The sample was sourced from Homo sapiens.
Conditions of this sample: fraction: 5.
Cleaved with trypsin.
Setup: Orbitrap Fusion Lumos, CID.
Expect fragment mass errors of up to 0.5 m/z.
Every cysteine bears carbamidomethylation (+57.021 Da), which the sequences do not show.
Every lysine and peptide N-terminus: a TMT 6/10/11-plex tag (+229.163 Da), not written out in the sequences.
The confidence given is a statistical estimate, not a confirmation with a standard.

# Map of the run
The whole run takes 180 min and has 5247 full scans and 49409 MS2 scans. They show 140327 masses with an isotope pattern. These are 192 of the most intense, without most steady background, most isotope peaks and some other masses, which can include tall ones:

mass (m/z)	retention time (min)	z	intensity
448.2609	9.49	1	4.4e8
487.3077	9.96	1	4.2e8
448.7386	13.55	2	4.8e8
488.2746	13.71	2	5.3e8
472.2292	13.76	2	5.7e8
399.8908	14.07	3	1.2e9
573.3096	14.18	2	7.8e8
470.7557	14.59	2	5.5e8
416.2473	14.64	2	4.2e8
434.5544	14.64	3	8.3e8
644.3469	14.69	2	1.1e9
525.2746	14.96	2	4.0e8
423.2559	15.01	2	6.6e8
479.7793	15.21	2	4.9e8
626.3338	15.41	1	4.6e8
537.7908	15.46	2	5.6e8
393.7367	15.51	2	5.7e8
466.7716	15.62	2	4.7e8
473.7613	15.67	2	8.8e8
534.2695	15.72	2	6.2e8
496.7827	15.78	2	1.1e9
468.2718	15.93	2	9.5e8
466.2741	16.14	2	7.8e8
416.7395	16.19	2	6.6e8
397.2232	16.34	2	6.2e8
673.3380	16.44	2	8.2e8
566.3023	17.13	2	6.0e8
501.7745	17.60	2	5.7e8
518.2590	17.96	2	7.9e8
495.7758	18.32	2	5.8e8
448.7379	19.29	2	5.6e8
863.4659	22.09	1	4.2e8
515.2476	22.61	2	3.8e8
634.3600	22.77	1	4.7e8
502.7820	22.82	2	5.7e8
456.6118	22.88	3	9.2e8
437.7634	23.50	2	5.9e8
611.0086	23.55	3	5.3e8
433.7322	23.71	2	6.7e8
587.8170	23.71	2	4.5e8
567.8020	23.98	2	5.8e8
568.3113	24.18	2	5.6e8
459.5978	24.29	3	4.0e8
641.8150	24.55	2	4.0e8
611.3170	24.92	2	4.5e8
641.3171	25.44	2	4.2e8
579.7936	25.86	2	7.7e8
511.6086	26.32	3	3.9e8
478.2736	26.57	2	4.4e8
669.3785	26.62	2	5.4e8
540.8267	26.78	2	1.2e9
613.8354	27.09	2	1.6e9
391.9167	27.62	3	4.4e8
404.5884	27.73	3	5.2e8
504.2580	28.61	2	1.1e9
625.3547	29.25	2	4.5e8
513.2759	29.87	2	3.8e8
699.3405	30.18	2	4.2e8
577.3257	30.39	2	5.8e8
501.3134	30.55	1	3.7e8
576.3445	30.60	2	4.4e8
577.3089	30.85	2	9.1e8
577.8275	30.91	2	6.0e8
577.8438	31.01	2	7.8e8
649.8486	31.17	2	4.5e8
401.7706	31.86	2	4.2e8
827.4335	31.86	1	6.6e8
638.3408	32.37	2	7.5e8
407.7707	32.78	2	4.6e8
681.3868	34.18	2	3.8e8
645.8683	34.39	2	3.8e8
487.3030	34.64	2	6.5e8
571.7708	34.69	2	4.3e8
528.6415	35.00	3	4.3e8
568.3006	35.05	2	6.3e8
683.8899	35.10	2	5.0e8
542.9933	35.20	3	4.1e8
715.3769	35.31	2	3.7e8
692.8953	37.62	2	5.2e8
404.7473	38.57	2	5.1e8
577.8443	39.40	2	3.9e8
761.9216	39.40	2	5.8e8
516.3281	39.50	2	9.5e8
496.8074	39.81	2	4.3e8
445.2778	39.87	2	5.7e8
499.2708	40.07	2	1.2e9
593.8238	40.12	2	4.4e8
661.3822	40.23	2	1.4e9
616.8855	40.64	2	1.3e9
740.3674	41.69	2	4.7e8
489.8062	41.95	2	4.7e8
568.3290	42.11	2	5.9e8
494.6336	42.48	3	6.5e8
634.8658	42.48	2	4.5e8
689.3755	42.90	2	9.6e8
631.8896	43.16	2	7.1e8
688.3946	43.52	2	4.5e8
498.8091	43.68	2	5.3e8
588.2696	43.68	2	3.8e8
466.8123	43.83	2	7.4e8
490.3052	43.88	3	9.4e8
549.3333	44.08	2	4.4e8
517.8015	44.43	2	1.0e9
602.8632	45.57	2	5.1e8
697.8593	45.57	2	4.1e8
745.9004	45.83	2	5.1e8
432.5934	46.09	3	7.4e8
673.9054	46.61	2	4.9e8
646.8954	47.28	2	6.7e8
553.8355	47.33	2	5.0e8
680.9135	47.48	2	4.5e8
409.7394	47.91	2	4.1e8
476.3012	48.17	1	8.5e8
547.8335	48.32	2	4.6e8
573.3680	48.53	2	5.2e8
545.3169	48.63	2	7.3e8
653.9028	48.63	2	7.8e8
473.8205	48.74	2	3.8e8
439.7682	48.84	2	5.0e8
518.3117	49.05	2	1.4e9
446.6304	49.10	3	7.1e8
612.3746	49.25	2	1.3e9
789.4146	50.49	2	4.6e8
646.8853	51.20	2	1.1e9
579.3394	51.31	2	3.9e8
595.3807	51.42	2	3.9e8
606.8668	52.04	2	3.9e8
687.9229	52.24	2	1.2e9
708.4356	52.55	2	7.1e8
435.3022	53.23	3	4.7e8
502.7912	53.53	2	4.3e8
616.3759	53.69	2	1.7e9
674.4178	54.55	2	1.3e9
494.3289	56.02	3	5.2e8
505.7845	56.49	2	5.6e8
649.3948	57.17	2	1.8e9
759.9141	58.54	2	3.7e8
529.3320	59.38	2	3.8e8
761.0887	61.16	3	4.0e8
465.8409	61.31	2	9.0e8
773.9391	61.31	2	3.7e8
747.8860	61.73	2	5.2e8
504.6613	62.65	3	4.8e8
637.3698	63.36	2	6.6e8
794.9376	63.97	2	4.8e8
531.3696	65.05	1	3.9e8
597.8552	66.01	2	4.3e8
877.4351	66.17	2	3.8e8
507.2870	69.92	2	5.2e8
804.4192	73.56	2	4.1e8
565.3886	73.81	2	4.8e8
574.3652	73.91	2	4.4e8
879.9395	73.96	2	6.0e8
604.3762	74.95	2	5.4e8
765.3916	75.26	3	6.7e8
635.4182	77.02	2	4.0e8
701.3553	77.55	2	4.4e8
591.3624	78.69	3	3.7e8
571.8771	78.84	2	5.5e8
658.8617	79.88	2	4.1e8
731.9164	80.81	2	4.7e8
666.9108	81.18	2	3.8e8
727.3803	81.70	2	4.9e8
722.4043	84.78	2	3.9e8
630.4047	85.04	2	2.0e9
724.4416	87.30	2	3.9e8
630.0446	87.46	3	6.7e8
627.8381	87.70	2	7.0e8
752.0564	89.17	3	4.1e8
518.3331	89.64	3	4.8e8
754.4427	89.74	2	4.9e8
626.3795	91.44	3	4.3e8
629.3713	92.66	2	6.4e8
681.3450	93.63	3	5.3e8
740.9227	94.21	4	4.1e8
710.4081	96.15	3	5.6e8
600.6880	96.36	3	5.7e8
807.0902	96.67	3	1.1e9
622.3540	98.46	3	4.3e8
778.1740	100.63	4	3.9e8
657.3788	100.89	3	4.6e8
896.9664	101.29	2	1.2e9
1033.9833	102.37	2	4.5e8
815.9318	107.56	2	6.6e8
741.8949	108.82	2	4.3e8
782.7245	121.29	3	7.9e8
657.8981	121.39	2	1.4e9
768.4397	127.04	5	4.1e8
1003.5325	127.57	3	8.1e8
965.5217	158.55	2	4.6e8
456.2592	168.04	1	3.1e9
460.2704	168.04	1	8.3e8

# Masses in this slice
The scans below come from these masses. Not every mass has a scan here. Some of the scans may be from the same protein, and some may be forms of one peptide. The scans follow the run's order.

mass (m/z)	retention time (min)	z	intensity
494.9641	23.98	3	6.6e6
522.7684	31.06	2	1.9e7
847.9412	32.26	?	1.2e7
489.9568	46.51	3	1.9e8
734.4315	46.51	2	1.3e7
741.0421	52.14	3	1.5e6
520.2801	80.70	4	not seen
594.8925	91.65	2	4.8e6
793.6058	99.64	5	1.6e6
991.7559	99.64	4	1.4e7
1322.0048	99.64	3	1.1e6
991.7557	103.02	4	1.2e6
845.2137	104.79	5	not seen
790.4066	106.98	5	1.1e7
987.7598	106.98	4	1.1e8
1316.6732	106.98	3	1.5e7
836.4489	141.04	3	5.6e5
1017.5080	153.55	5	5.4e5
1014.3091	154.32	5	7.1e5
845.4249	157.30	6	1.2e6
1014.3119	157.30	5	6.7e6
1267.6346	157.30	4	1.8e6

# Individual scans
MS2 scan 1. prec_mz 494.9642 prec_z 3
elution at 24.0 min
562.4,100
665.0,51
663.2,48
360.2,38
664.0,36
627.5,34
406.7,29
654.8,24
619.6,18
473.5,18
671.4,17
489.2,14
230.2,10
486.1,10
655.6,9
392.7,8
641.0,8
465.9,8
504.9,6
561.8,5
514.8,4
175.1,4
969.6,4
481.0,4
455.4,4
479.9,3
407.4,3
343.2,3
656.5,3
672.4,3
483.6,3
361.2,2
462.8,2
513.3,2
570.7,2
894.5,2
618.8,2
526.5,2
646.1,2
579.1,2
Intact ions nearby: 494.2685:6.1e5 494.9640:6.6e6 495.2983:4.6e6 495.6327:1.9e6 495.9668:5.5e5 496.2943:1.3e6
Potential peptides:
#1 PQKPVDNAR (secure)
Source protein: Filamin-B (FLNB, O75369)
Fragment ions: 175.1 = y1 | 343.2 = y3-NH3 | 360.2 = y3 | 361.2 = y3 M+1 | 406.7 = b3++ | 489.2 = p-H2O+++ | 504.9 = b5++ | 514.8 = y7++ | 562.4 = b6++ | 619.6 = b7++ | 654.8 = b8++ | 671.4 = y6 | 672.4 = y6 M+1

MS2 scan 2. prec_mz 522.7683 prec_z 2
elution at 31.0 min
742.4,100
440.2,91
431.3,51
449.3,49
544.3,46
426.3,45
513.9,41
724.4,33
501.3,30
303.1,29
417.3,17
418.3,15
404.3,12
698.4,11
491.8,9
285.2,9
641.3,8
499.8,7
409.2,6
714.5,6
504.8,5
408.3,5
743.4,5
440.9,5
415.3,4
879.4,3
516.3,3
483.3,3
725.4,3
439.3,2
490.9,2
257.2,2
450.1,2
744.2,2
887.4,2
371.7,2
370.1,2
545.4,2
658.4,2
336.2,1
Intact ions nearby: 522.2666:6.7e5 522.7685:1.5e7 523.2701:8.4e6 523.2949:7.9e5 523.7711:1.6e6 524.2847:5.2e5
Potential peptides:
#1 ANEPTHF (secure)
Source protein: Filamin-B (FLNB, O75369)
Fragment ions: 285.2 = y2-H2O | 303.1 = y2 | 404.3 = y3 | 415.3 = b2 | 440.2 = b6++ | 483.3 = y4-H2O | 501.3 = y4 | 513.9 = p-H2O++ | 516.3 = a3 | 544.3 = b3 | 545.4 = b3 M+1 | 641.3 = b4 | 714.5 = a5 | 724.4 = b5-H2O | 742.4 = b5 | 743.4 = b5 M+1 | 879.4 = b6

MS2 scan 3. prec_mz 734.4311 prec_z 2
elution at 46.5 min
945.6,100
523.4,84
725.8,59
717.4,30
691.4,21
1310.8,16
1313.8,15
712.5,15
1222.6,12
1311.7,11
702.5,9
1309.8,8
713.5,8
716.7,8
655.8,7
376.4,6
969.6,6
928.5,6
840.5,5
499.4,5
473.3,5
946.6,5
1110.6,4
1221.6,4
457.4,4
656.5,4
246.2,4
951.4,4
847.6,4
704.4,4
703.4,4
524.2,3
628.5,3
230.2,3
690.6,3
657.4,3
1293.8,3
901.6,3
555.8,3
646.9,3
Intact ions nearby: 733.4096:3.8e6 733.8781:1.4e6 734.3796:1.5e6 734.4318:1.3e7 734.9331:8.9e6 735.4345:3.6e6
Potential peptides:
#1 IRETTDFK (probable)
Source protein: Filamin-B (FLNB, O75369)
Fragment ions: 376.4 = y1 | 473.3 = b6++ | 499.4 = b2 | 523.4 = y2 | 524.2 = y2 M+1 | 628.5 = b3 | 712.5 = b4-NH3 | 713.5 = b4-NH3 M+1 | 725.8 = p-H2O++ | 840.5 = y5 | 928.5 = b6-NH3 | 945.6 = b6 | 946.6 = b6 M+1 | 969.6 = y6

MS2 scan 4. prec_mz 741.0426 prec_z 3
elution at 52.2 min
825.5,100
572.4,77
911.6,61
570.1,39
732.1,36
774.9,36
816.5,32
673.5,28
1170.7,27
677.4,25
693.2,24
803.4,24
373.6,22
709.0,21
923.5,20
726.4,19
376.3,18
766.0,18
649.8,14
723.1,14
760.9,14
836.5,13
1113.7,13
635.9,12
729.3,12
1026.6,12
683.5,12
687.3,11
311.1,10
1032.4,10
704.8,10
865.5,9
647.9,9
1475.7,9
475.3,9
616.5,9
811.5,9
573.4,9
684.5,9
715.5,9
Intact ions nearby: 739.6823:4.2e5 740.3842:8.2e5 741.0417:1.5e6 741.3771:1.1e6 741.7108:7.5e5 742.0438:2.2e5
Potential peptides:
#1 NRMDGTYACSYTPVK (secure)
Source protein: Filamin-B (FLNB, O75369)
Fragment ions: 373.6 = b4++ | 376.3 = y1 | 475.3 = y2 | 570.1 = b8++ | 572.4 = y3 | 573.4 = y3 M+1 | 649.8 = b9++ | 673.5 = y4 | 693.2 = b10++ | 729.3 = b4-NH3 or y11-H2O++ | 766.0 = b11-H2O++ | 774.9 = b11++ | 803.4 = b5 | 816.5 = b12-H2O++ | 825.5 = b12++ | 836.5 = y5 | 923.5 = y6 or b14++ | 1475.7 = y11

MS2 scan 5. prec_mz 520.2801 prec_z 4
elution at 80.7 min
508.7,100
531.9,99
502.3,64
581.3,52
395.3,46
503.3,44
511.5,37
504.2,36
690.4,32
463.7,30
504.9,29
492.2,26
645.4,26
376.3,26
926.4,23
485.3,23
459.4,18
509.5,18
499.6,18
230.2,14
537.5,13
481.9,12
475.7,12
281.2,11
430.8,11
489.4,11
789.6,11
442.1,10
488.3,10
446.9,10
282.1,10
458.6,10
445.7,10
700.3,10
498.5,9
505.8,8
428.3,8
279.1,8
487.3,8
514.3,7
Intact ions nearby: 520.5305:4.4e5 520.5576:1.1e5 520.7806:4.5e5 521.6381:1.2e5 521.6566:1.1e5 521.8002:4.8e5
Potential peptides:
#1 SPFEVQVGPEAGM(+15.99)QK (secure)
Source protein: Filamin-B (FLNB, O75369)
Fragment ions: 376.3 = y1 | 395.3 = b5++ | 487.3 = y2-NH3 | 508.7 = b7++ | 531.9 = y8++ | 537.5 = b8++ | 581.3 = y9++ | 645.4 = y10++ | 690.4 = b4 or y4-H2O | 789.6 = b5

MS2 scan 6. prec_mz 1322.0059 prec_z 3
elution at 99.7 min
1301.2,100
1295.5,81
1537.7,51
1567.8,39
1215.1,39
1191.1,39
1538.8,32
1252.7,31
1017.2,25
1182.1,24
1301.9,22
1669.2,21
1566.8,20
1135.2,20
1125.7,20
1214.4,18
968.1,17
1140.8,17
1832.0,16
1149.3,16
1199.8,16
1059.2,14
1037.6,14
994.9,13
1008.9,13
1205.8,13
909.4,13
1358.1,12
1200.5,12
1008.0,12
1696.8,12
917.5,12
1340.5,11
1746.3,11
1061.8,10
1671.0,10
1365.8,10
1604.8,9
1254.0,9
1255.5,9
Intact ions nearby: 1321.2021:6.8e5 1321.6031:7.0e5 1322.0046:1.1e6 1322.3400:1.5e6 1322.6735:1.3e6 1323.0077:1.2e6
Potential peptides:
#1 GLVEPVNVVDNGDGTHTVTYTPSQEGPYM(+15.99)VSVK (probable)
Source protein: Filamin-B (FLNB, O75369)
Fragment ions: 1017.2 = b18++ | 1037.6 = b8 | 1125.7 = y8 | 1135.2 = y18++ | 1149.3 = b20++ | 1199.8 = b21++ | 1214.4 = y20++ | 1365.8 = b11 | 1537.7 = b13 | 1538.8 = b13 M+1 | 1566.8 = y12 | 1669.2 = y29++

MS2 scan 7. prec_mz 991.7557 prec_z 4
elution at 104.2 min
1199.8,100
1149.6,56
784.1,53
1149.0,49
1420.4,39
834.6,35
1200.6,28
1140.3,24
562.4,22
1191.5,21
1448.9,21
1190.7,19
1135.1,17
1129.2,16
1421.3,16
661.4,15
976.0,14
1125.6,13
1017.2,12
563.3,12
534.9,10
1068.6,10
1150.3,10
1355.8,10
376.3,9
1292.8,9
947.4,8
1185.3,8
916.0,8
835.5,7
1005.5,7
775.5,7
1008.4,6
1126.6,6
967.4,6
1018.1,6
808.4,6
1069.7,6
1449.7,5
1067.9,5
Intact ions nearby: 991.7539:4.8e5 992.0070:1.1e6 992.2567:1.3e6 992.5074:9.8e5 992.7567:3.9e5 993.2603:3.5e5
Same neutral mass as scan 6, at another charge, but 5 min later. The peaks in common include that scan's b18++, b20++, b21++, y8 and y18++.
Potential peptides:
#1 GLVEPVNVVDNGDGTHTVTYTPSQEGPYM(+15.99)VSVK (probable)
Source protein: Filamin-B (FLNB, O75369)
Fragment ions: 376.3 = y1 | 534.9 = y7++ | 562.4 = y3 | 661.4 = y4 | 784.1 = y12++ | 808.4 = y5 | 834.6 = y13++ | 916.0 = y14++ | 967.4 = b17++ | 1017.2 = b18++ | 1067.9 = b19++ | 1068.6 = y7 | 1069.7 = y7 M+1 | 1125.6 = y8 | 1126.6 = y8 M+1 | 1135.1 = y18++ | 1140.3 = b20-H2O++ | 1149.0 = b20++ | 1190.7 = b21-H2O++ | 1199.8 = b21++ | 1355.8 = b24++ | 1420.4 = b25++ | 1448.9 = b26++

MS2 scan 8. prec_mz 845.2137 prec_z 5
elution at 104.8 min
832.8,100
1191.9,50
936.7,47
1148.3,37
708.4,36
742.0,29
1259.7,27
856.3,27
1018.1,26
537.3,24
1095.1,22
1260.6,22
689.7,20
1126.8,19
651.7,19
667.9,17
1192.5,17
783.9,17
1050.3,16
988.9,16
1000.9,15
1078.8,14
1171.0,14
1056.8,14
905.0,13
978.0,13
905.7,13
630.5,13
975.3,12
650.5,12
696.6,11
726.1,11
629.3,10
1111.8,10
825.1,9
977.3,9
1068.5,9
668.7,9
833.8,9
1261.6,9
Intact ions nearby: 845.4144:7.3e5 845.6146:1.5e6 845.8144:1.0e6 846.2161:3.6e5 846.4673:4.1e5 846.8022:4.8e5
Potential peptides:
#1 AVHIMCDDEDIKDSPYM(+15.99)AFIHPATGGYNPDLVR (probable)
Source protein: Filamin-B (FLNB, O75369)
Fragment ions: 537.3 = b3 | 630.5 = y12++ | 650.5 = b4 | 708.4 = b10++ | 832.8 = b17+++ | 936.7 = y23+++ | 1000.9 = b13++ | 1018.1 = y25+++ | 1068.5 = y19++ | 1111.8 = y20++ | 1148.3 = y28+++ | 1191.9 = y29+++ | 1259.7 = y12 | 1260.6 = y12 M+1

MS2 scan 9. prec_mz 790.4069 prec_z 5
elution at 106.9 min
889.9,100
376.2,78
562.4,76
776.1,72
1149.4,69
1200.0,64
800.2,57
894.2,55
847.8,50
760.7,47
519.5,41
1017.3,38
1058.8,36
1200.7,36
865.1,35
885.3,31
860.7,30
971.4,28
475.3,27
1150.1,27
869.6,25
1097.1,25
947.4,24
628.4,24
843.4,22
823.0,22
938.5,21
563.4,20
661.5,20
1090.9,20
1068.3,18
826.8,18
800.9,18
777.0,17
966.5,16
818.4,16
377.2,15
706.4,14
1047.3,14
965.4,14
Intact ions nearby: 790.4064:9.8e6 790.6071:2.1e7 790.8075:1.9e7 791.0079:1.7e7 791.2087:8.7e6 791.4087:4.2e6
Against scan 7, the neutral mass is about 16.00 Da lighter. Shared peaks include scan 7's b18++, b20++, b21++, y1, y3 and y4. Moved by the same mass, divided by the ion's charge: scan 7's y12++ to 776.1.
Potential peptides:
#1 GLVEPVNVVDNGDGTHTVTYTPSQEGPYMVSVK (probable)
Source protein: Filamin-B (FLNB, O75369)
Fragment ions: 376.2 = y1 | 377.2 = y1 M+1 | 475.3 = y2 | 562.4 = y3 | 563.4 = y3 M+1 | 628.4 = b4 | 661.5 = y4 | 776.1 = y12++ | 938.5 = b7 or y6-NH3 | 971.4 = y25+++ | 1017.3 = b18++ | 1058.8 = y17++ | 1149.4 = b20++ | 1200.0 = b21++

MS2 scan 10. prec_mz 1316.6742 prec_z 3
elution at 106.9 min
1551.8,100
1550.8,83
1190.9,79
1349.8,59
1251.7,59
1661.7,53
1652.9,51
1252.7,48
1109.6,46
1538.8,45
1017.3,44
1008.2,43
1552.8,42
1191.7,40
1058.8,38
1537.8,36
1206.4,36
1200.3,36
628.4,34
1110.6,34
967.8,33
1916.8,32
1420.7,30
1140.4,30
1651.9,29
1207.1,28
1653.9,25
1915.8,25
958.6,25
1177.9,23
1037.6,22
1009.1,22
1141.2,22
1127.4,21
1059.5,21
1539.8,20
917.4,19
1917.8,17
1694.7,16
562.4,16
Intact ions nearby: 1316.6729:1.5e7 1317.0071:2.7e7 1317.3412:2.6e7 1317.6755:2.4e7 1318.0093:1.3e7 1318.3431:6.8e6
The same neutral mass as scan 9, at another charge and at about the same time. The peaks in common include scan 9's b4, b18++, y3 and y17++.
Potential peptides:
#1 GLVEPVNVVDNGDGTHTVTYTPSQEGPYMVSVK (probable)
Source protein: Filamin-B (FLNB, O75369)
Fragment ions: 562.4 = y3 | 628.4 = b4 | 917.4 = b16++ | 958.6 = y15++ or b17-H2O++ | 967.8 = b17++ | 1008.2 = y16++ | 1017.3 = b18++ | 1037.6 = b8 | 1058.8 = y17++ | 1109.6 = y8 | 1110.6 = y8 M+1 | 1127.4 = y18++ | 1140.4 = b20-H2O++ | 1177.9 = y19++ or y31-H2O+++ | 1206.4 = y20++ | 1251.7 = b10 | 1252.7 = b10 M+1 | 1420.7 = b25++ | 1537.8 = b13 | 1550.8 = y12 | 1551.8 = y12 M+1 | 1651.9 = y13 | 1915.8 = y15 | 1916.8 = y15 M+1

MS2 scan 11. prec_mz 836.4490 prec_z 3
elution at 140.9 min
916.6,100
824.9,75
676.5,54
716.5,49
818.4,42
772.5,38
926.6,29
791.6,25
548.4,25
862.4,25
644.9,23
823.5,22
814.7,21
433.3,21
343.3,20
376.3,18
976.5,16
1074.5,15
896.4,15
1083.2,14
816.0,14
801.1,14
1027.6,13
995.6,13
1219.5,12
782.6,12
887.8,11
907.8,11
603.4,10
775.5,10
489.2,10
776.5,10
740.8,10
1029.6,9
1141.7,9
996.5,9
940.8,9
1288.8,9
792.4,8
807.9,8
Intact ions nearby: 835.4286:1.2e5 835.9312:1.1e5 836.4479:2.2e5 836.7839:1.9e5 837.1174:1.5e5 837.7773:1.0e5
Potential peptides:
#1 IPYLPITNFN(+0.98)QNWQDGK (favoured)
#2 IPYLPITNFNQ(+0.98)NWQDGK (outside chance)
These differ only in where the modification sits.
Source protein: Filamin-B (FLNB, O75369)
Fragment ions (first sequence): 343.3 = b1 | 376.3 = y1 | 433.3 = y2 | 548.4 = y3 | 603.4 = b3 | 644.9 = b9++ | 676.5 = y4 | 716.5 = b4 | 740.8 = y10++ | 782.6 = y11-H2O++ | 791.6 = y11++ | 823.5 = b12++ | 862.4 = y5 | 896.4 = y13++ | 916.6 = b13++ | 926.6 = b6 | 976.5 = y6 | 1027.6 = b7 | 1083.2 = y16++ | 1141.7 = b8 | 1219.5 = y8 | 1288.8 = b9

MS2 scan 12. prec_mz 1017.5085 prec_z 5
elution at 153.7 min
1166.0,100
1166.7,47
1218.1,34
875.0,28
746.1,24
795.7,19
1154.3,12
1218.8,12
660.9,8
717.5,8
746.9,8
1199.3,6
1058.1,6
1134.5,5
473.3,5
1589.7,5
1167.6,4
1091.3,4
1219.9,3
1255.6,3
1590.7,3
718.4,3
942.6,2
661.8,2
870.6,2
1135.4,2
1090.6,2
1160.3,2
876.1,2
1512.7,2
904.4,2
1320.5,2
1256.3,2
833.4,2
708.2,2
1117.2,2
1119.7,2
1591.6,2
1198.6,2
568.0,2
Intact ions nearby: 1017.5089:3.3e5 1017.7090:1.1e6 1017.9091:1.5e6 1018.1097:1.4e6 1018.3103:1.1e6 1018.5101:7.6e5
Potential peptides:
#1 EAM(+15.99)QQADDWLGVPQVITPEEIIHPDVDEHSVM(+15.99)TYLSQFPK (probable)
Source protein: Filamin-B (FLNB, O75369)
Fragment ions: 473.3 = y2 | 660.9 = b9++ | 717.5 = b10++ | 746.1 = b11++ | 795.7 = b12++ | 833.4 = b5 | 904.4 = b6 | 1090.6 = y26+++ | 1134.5 = b8 | 1135.4 = b8 M+1 | 1166.0 = y28+++ | 1218.1 = y30+++ | 1255.6 = y31+++ | 1320.5 = b9 | 1589.7 = b12 | 1590.7 = b12 M+1

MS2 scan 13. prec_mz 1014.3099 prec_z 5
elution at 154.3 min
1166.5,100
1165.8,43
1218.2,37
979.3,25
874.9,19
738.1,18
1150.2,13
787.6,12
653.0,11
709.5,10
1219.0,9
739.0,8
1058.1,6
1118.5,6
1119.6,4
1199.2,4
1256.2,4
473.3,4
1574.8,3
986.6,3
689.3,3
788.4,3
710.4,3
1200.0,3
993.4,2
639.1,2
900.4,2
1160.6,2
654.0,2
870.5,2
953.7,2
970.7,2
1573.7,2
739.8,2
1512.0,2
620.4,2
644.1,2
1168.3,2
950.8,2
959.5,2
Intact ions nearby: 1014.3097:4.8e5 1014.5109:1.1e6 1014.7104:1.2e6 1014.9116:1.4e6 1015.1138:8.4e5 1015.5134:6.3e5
Against scan 12, the neutral mass is about 15.99 Da lighter. The peaks in common include scan 12's y2 and y28+++. Shifted by that mass, divided by the ion's charge: scan 12's b8 to 1118.5, b9++ to 653.0, b10++ to 709.5, b11++ to 738.1, b12 to 1573.7.
Potential peptides:
#1 EAMQQADDWLGVPQVITPEEIIHPDVDEHSVM(+15.99)TYLSQFPK (uncertain)
Source protein: Filamin-B (FLNB, O75369), if the peptide is right
Fragment ions: 473.3 = y2 | 620.4 = y3 | 653.0 = b9++ | 689.3 = b4 | 709.5 = b10++ | 738.1 = b11++ | 787.6 = b12++ | 870.5 = b6-H2O | 1118.5 = b8 | 1165.8 = y28+++ | 1573.7 = b12

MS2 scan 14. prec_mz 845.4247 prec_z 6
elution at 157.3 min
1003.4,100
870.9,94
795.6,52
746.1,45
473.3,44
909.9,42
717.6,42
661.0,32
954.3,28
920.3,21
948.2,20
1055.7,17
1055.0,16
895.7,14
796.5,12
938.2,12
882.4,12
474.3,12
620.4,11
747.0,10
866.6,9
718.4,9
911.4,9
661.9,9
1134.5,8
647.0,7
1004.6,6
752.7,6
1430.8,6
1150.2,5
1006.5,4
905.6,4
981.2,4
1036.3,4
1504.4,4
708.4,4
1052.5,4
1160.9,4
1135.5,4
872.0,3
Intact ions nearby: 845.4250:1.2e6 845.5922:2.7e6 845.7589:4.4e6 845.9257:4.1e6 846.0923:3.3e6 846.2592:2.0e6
Relative to scan 12, the neutral mass is about 16.00 Da lighter. Shared peaks include scan 12's b8, b9++, b10++, b11++, b12++ and y2.
Potential peptides:
#1 EAM(+15.99)QQADDWLGVPQVITPEEIIHPDVDEHSVMTYLSQFPK (uncertain)
#2 EAMQQADDWLGVPQVITPEEIIHPDVDEHSVM(+15.99)TYLSQFPK (outside chance)
These differ only in where the modification sits.
Source protein: Filamin-B (FLNB, O75369), if the peptide is right
Fragment ions (first sequence): 473.3 = y2 | 474.3 = y2 M+1 | 620.4 = y3 | 661.0 = b9++ | 717.6 = b10++ | 746.1 = b11++ | 795.6 = b12++ | 905.6 = y21+++ | 981.2 = y23+++ | 1052.5 = y25+++ | 1134.5 = b8 | 1135.5 = b8 M+1

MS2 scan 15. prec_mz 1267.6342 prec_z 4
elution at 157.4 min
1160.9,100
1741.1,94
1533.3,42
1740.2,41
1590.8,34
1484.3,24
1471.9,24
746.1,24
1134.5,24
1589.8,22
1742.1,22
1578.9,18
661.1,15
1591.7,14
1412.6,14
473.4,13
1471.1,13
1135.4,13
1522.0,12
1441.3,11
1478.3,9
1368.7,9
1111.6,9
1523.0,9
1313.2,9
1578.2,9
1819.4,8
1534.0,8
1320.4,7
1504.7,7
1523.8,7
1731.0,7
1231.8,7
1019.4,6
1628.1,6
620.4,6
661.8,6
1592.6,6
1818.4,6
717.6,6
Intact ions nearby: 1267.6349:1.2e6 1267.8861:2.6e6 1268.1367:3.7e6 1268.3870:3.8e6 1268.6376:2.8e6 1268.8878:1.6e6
Against scan 12, this peptide measures about 16.00 Da lighter. The peaks in common include that scan's b8, b9, b9++, b10++, b11++, b12 and y2.
Potential peptides:
#1 EAM(+15.99)QQADDWLGVPQVITPEEIIHPDVDEHSVMTYLSQFPK (probable)
Source protein: Filamin-B (FLNB, O75369)
Fragment ions: 473.4 = y2 | 620.4 = y3 | 661.1 = b9++ | 717.6 = b10++ | 746.1 = b11++ | 1019.4 = b7 | 1111.6 = y7 | 1134.5 = b8 | 1135.4 = b8 M+1 | 1320.4 = b9 | 1412.6 = y35+++ | 1471.1 = y23++ | 1578.2 = y25++ | 1589.8 = b12 | 1731.0 = y28-H2O++ | 1740.2 = y28++

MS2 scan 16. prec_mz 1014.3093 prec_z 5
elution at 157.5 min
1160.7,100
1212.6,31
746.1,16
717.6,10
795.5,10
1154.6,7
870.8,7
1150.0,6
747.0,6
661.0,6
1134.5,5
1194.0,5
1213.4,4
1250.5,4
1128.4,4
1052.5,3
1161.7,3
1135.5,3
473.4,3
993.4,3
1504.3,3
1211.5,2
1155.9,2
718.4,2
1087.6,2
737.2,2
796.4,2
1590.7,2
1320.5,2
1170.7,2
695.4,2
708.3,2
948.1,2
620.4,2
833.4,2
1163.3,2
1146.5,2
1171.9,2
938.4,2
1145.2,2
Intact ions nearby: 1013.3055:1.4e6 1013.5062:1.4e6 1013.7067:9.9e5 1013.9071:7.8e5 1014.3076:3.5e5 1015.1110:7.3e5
The same neutral mass as scan 15, at another charge and at about the same time. Shared peaks include that scan's b8, b10++, b11++, y2 and y3.
Potential peptides:
#1 EAM(+15.99)QQADDWLGVPQVITPEEIIHPDVDEHSVMTYLSQFPK (probable)
Source protein: Filamin-B (FLNB, O75369)
Fragment ions: 473.4 = y2 | 620.4 = y3 | 717.6 = b10++ | 746.1 = b11++ | 795.5 = b12++ | 833.4 = b5 | 1052.5 = y25+++ | 1134.5 = b8 | 1135.5 = b8 M+1 | 1160.7 = y28+++ | 1212.6 = y8 | 1213.4 = y8 M+1

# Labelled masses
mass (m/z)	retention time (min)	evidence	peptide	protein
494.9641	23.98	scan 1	PQKPVDNAR	FLNB
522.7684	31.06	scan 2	ANEPTHF	FLNB
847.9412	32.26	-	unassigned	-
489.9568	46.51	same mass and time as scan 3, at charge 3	IRETTDFK	FLNB
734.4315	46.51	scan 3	IRETTDFK	FLNB
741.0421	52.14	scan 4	NRMDGTYACSYTPVK	FLNB
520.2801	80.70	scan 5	SPFEVQVGPEAGM(+15.99)QK	FLNB
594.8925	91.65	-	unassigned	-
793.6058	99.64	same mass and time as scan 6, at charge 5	GLVEPVNVVDNGDGTHTVTYTPSQEGPYM(+15.99)VSVK	FLNB
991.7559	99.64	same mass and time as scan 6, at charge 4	GLVEPVNVVDNGDGTHTVTYTPSQEGPYM(+15.99)VSVK	FLNB
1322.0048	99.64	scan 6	GLVEPVNVVDNGDGTHTVTYTPSQEGPYM(+15.99)VSVK	FLNB
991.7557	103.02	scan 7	GLVEPVNVVDNGDGTHTVTYTPSQEGPYM(+15.99)VSVK	FLNB
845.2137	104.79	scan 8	AVHIMCDDEDIKDSPYM(+15.99)AFIHPATGGYNPDLVR	FLNB
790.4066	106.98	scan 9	GLVEPVNVVDNGDGTHTVTYTPSQEGPYMVSVK	FLNB
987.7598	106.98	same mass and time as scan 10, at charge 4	GLVEPVNVVDNGDGTHTVTYTPSQEGPYMVSVK	FLNB
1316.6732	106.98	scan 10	GLVEPVNVVDNGDGTHTVTYTPSQEGPYMVSVK	FLNB
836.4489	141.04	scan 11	IPYLPITNFN(+0.98)QNWQDGK (site uncertain)	FLNB
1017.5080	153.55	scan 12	EAM(+15.99)QQADDWLGVPQVITPEEIIHPDVDEHSVM(+15.99)TYLSQFPK	FLNB
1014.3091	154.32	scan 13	EAMQQADDWLGVPQVITPEEIIHPDVDEHSVM(+15.99)TYLSQFPK (uncertain)	FLNB, if the peptide is right
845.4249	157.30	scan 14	EAM(+15.99)QQADDWLGVPQVITPEEIIHPDVDEHSVMTYLSQFPK (uncertain)	FLNB, if the peptide is right
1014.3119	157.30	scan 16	EAM(+15.99)QQADDWLGVPQVITPEEIIHPDVDEHSVMTYLSQFPK	FLNB
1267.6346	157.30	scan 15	EAM(+15.99)QQADDWLGVPQVITPEEIIHPDVDEHSVMTYLSQFPK	FLNB

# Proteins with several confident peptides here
- Scans 1, 2, 3, 4, 5, 6, 7, 8, 9, 10, 11, 12, 15 and 16: 9 peptides of Filamin-B (FLNB, O75369). These scans cover residues 153-169, 191-239, 469-476, 537-551, 617-649, 698-712, 759-765 and 1464-1496 of its 2602 residues. Scans 13 and 14 may belong here too.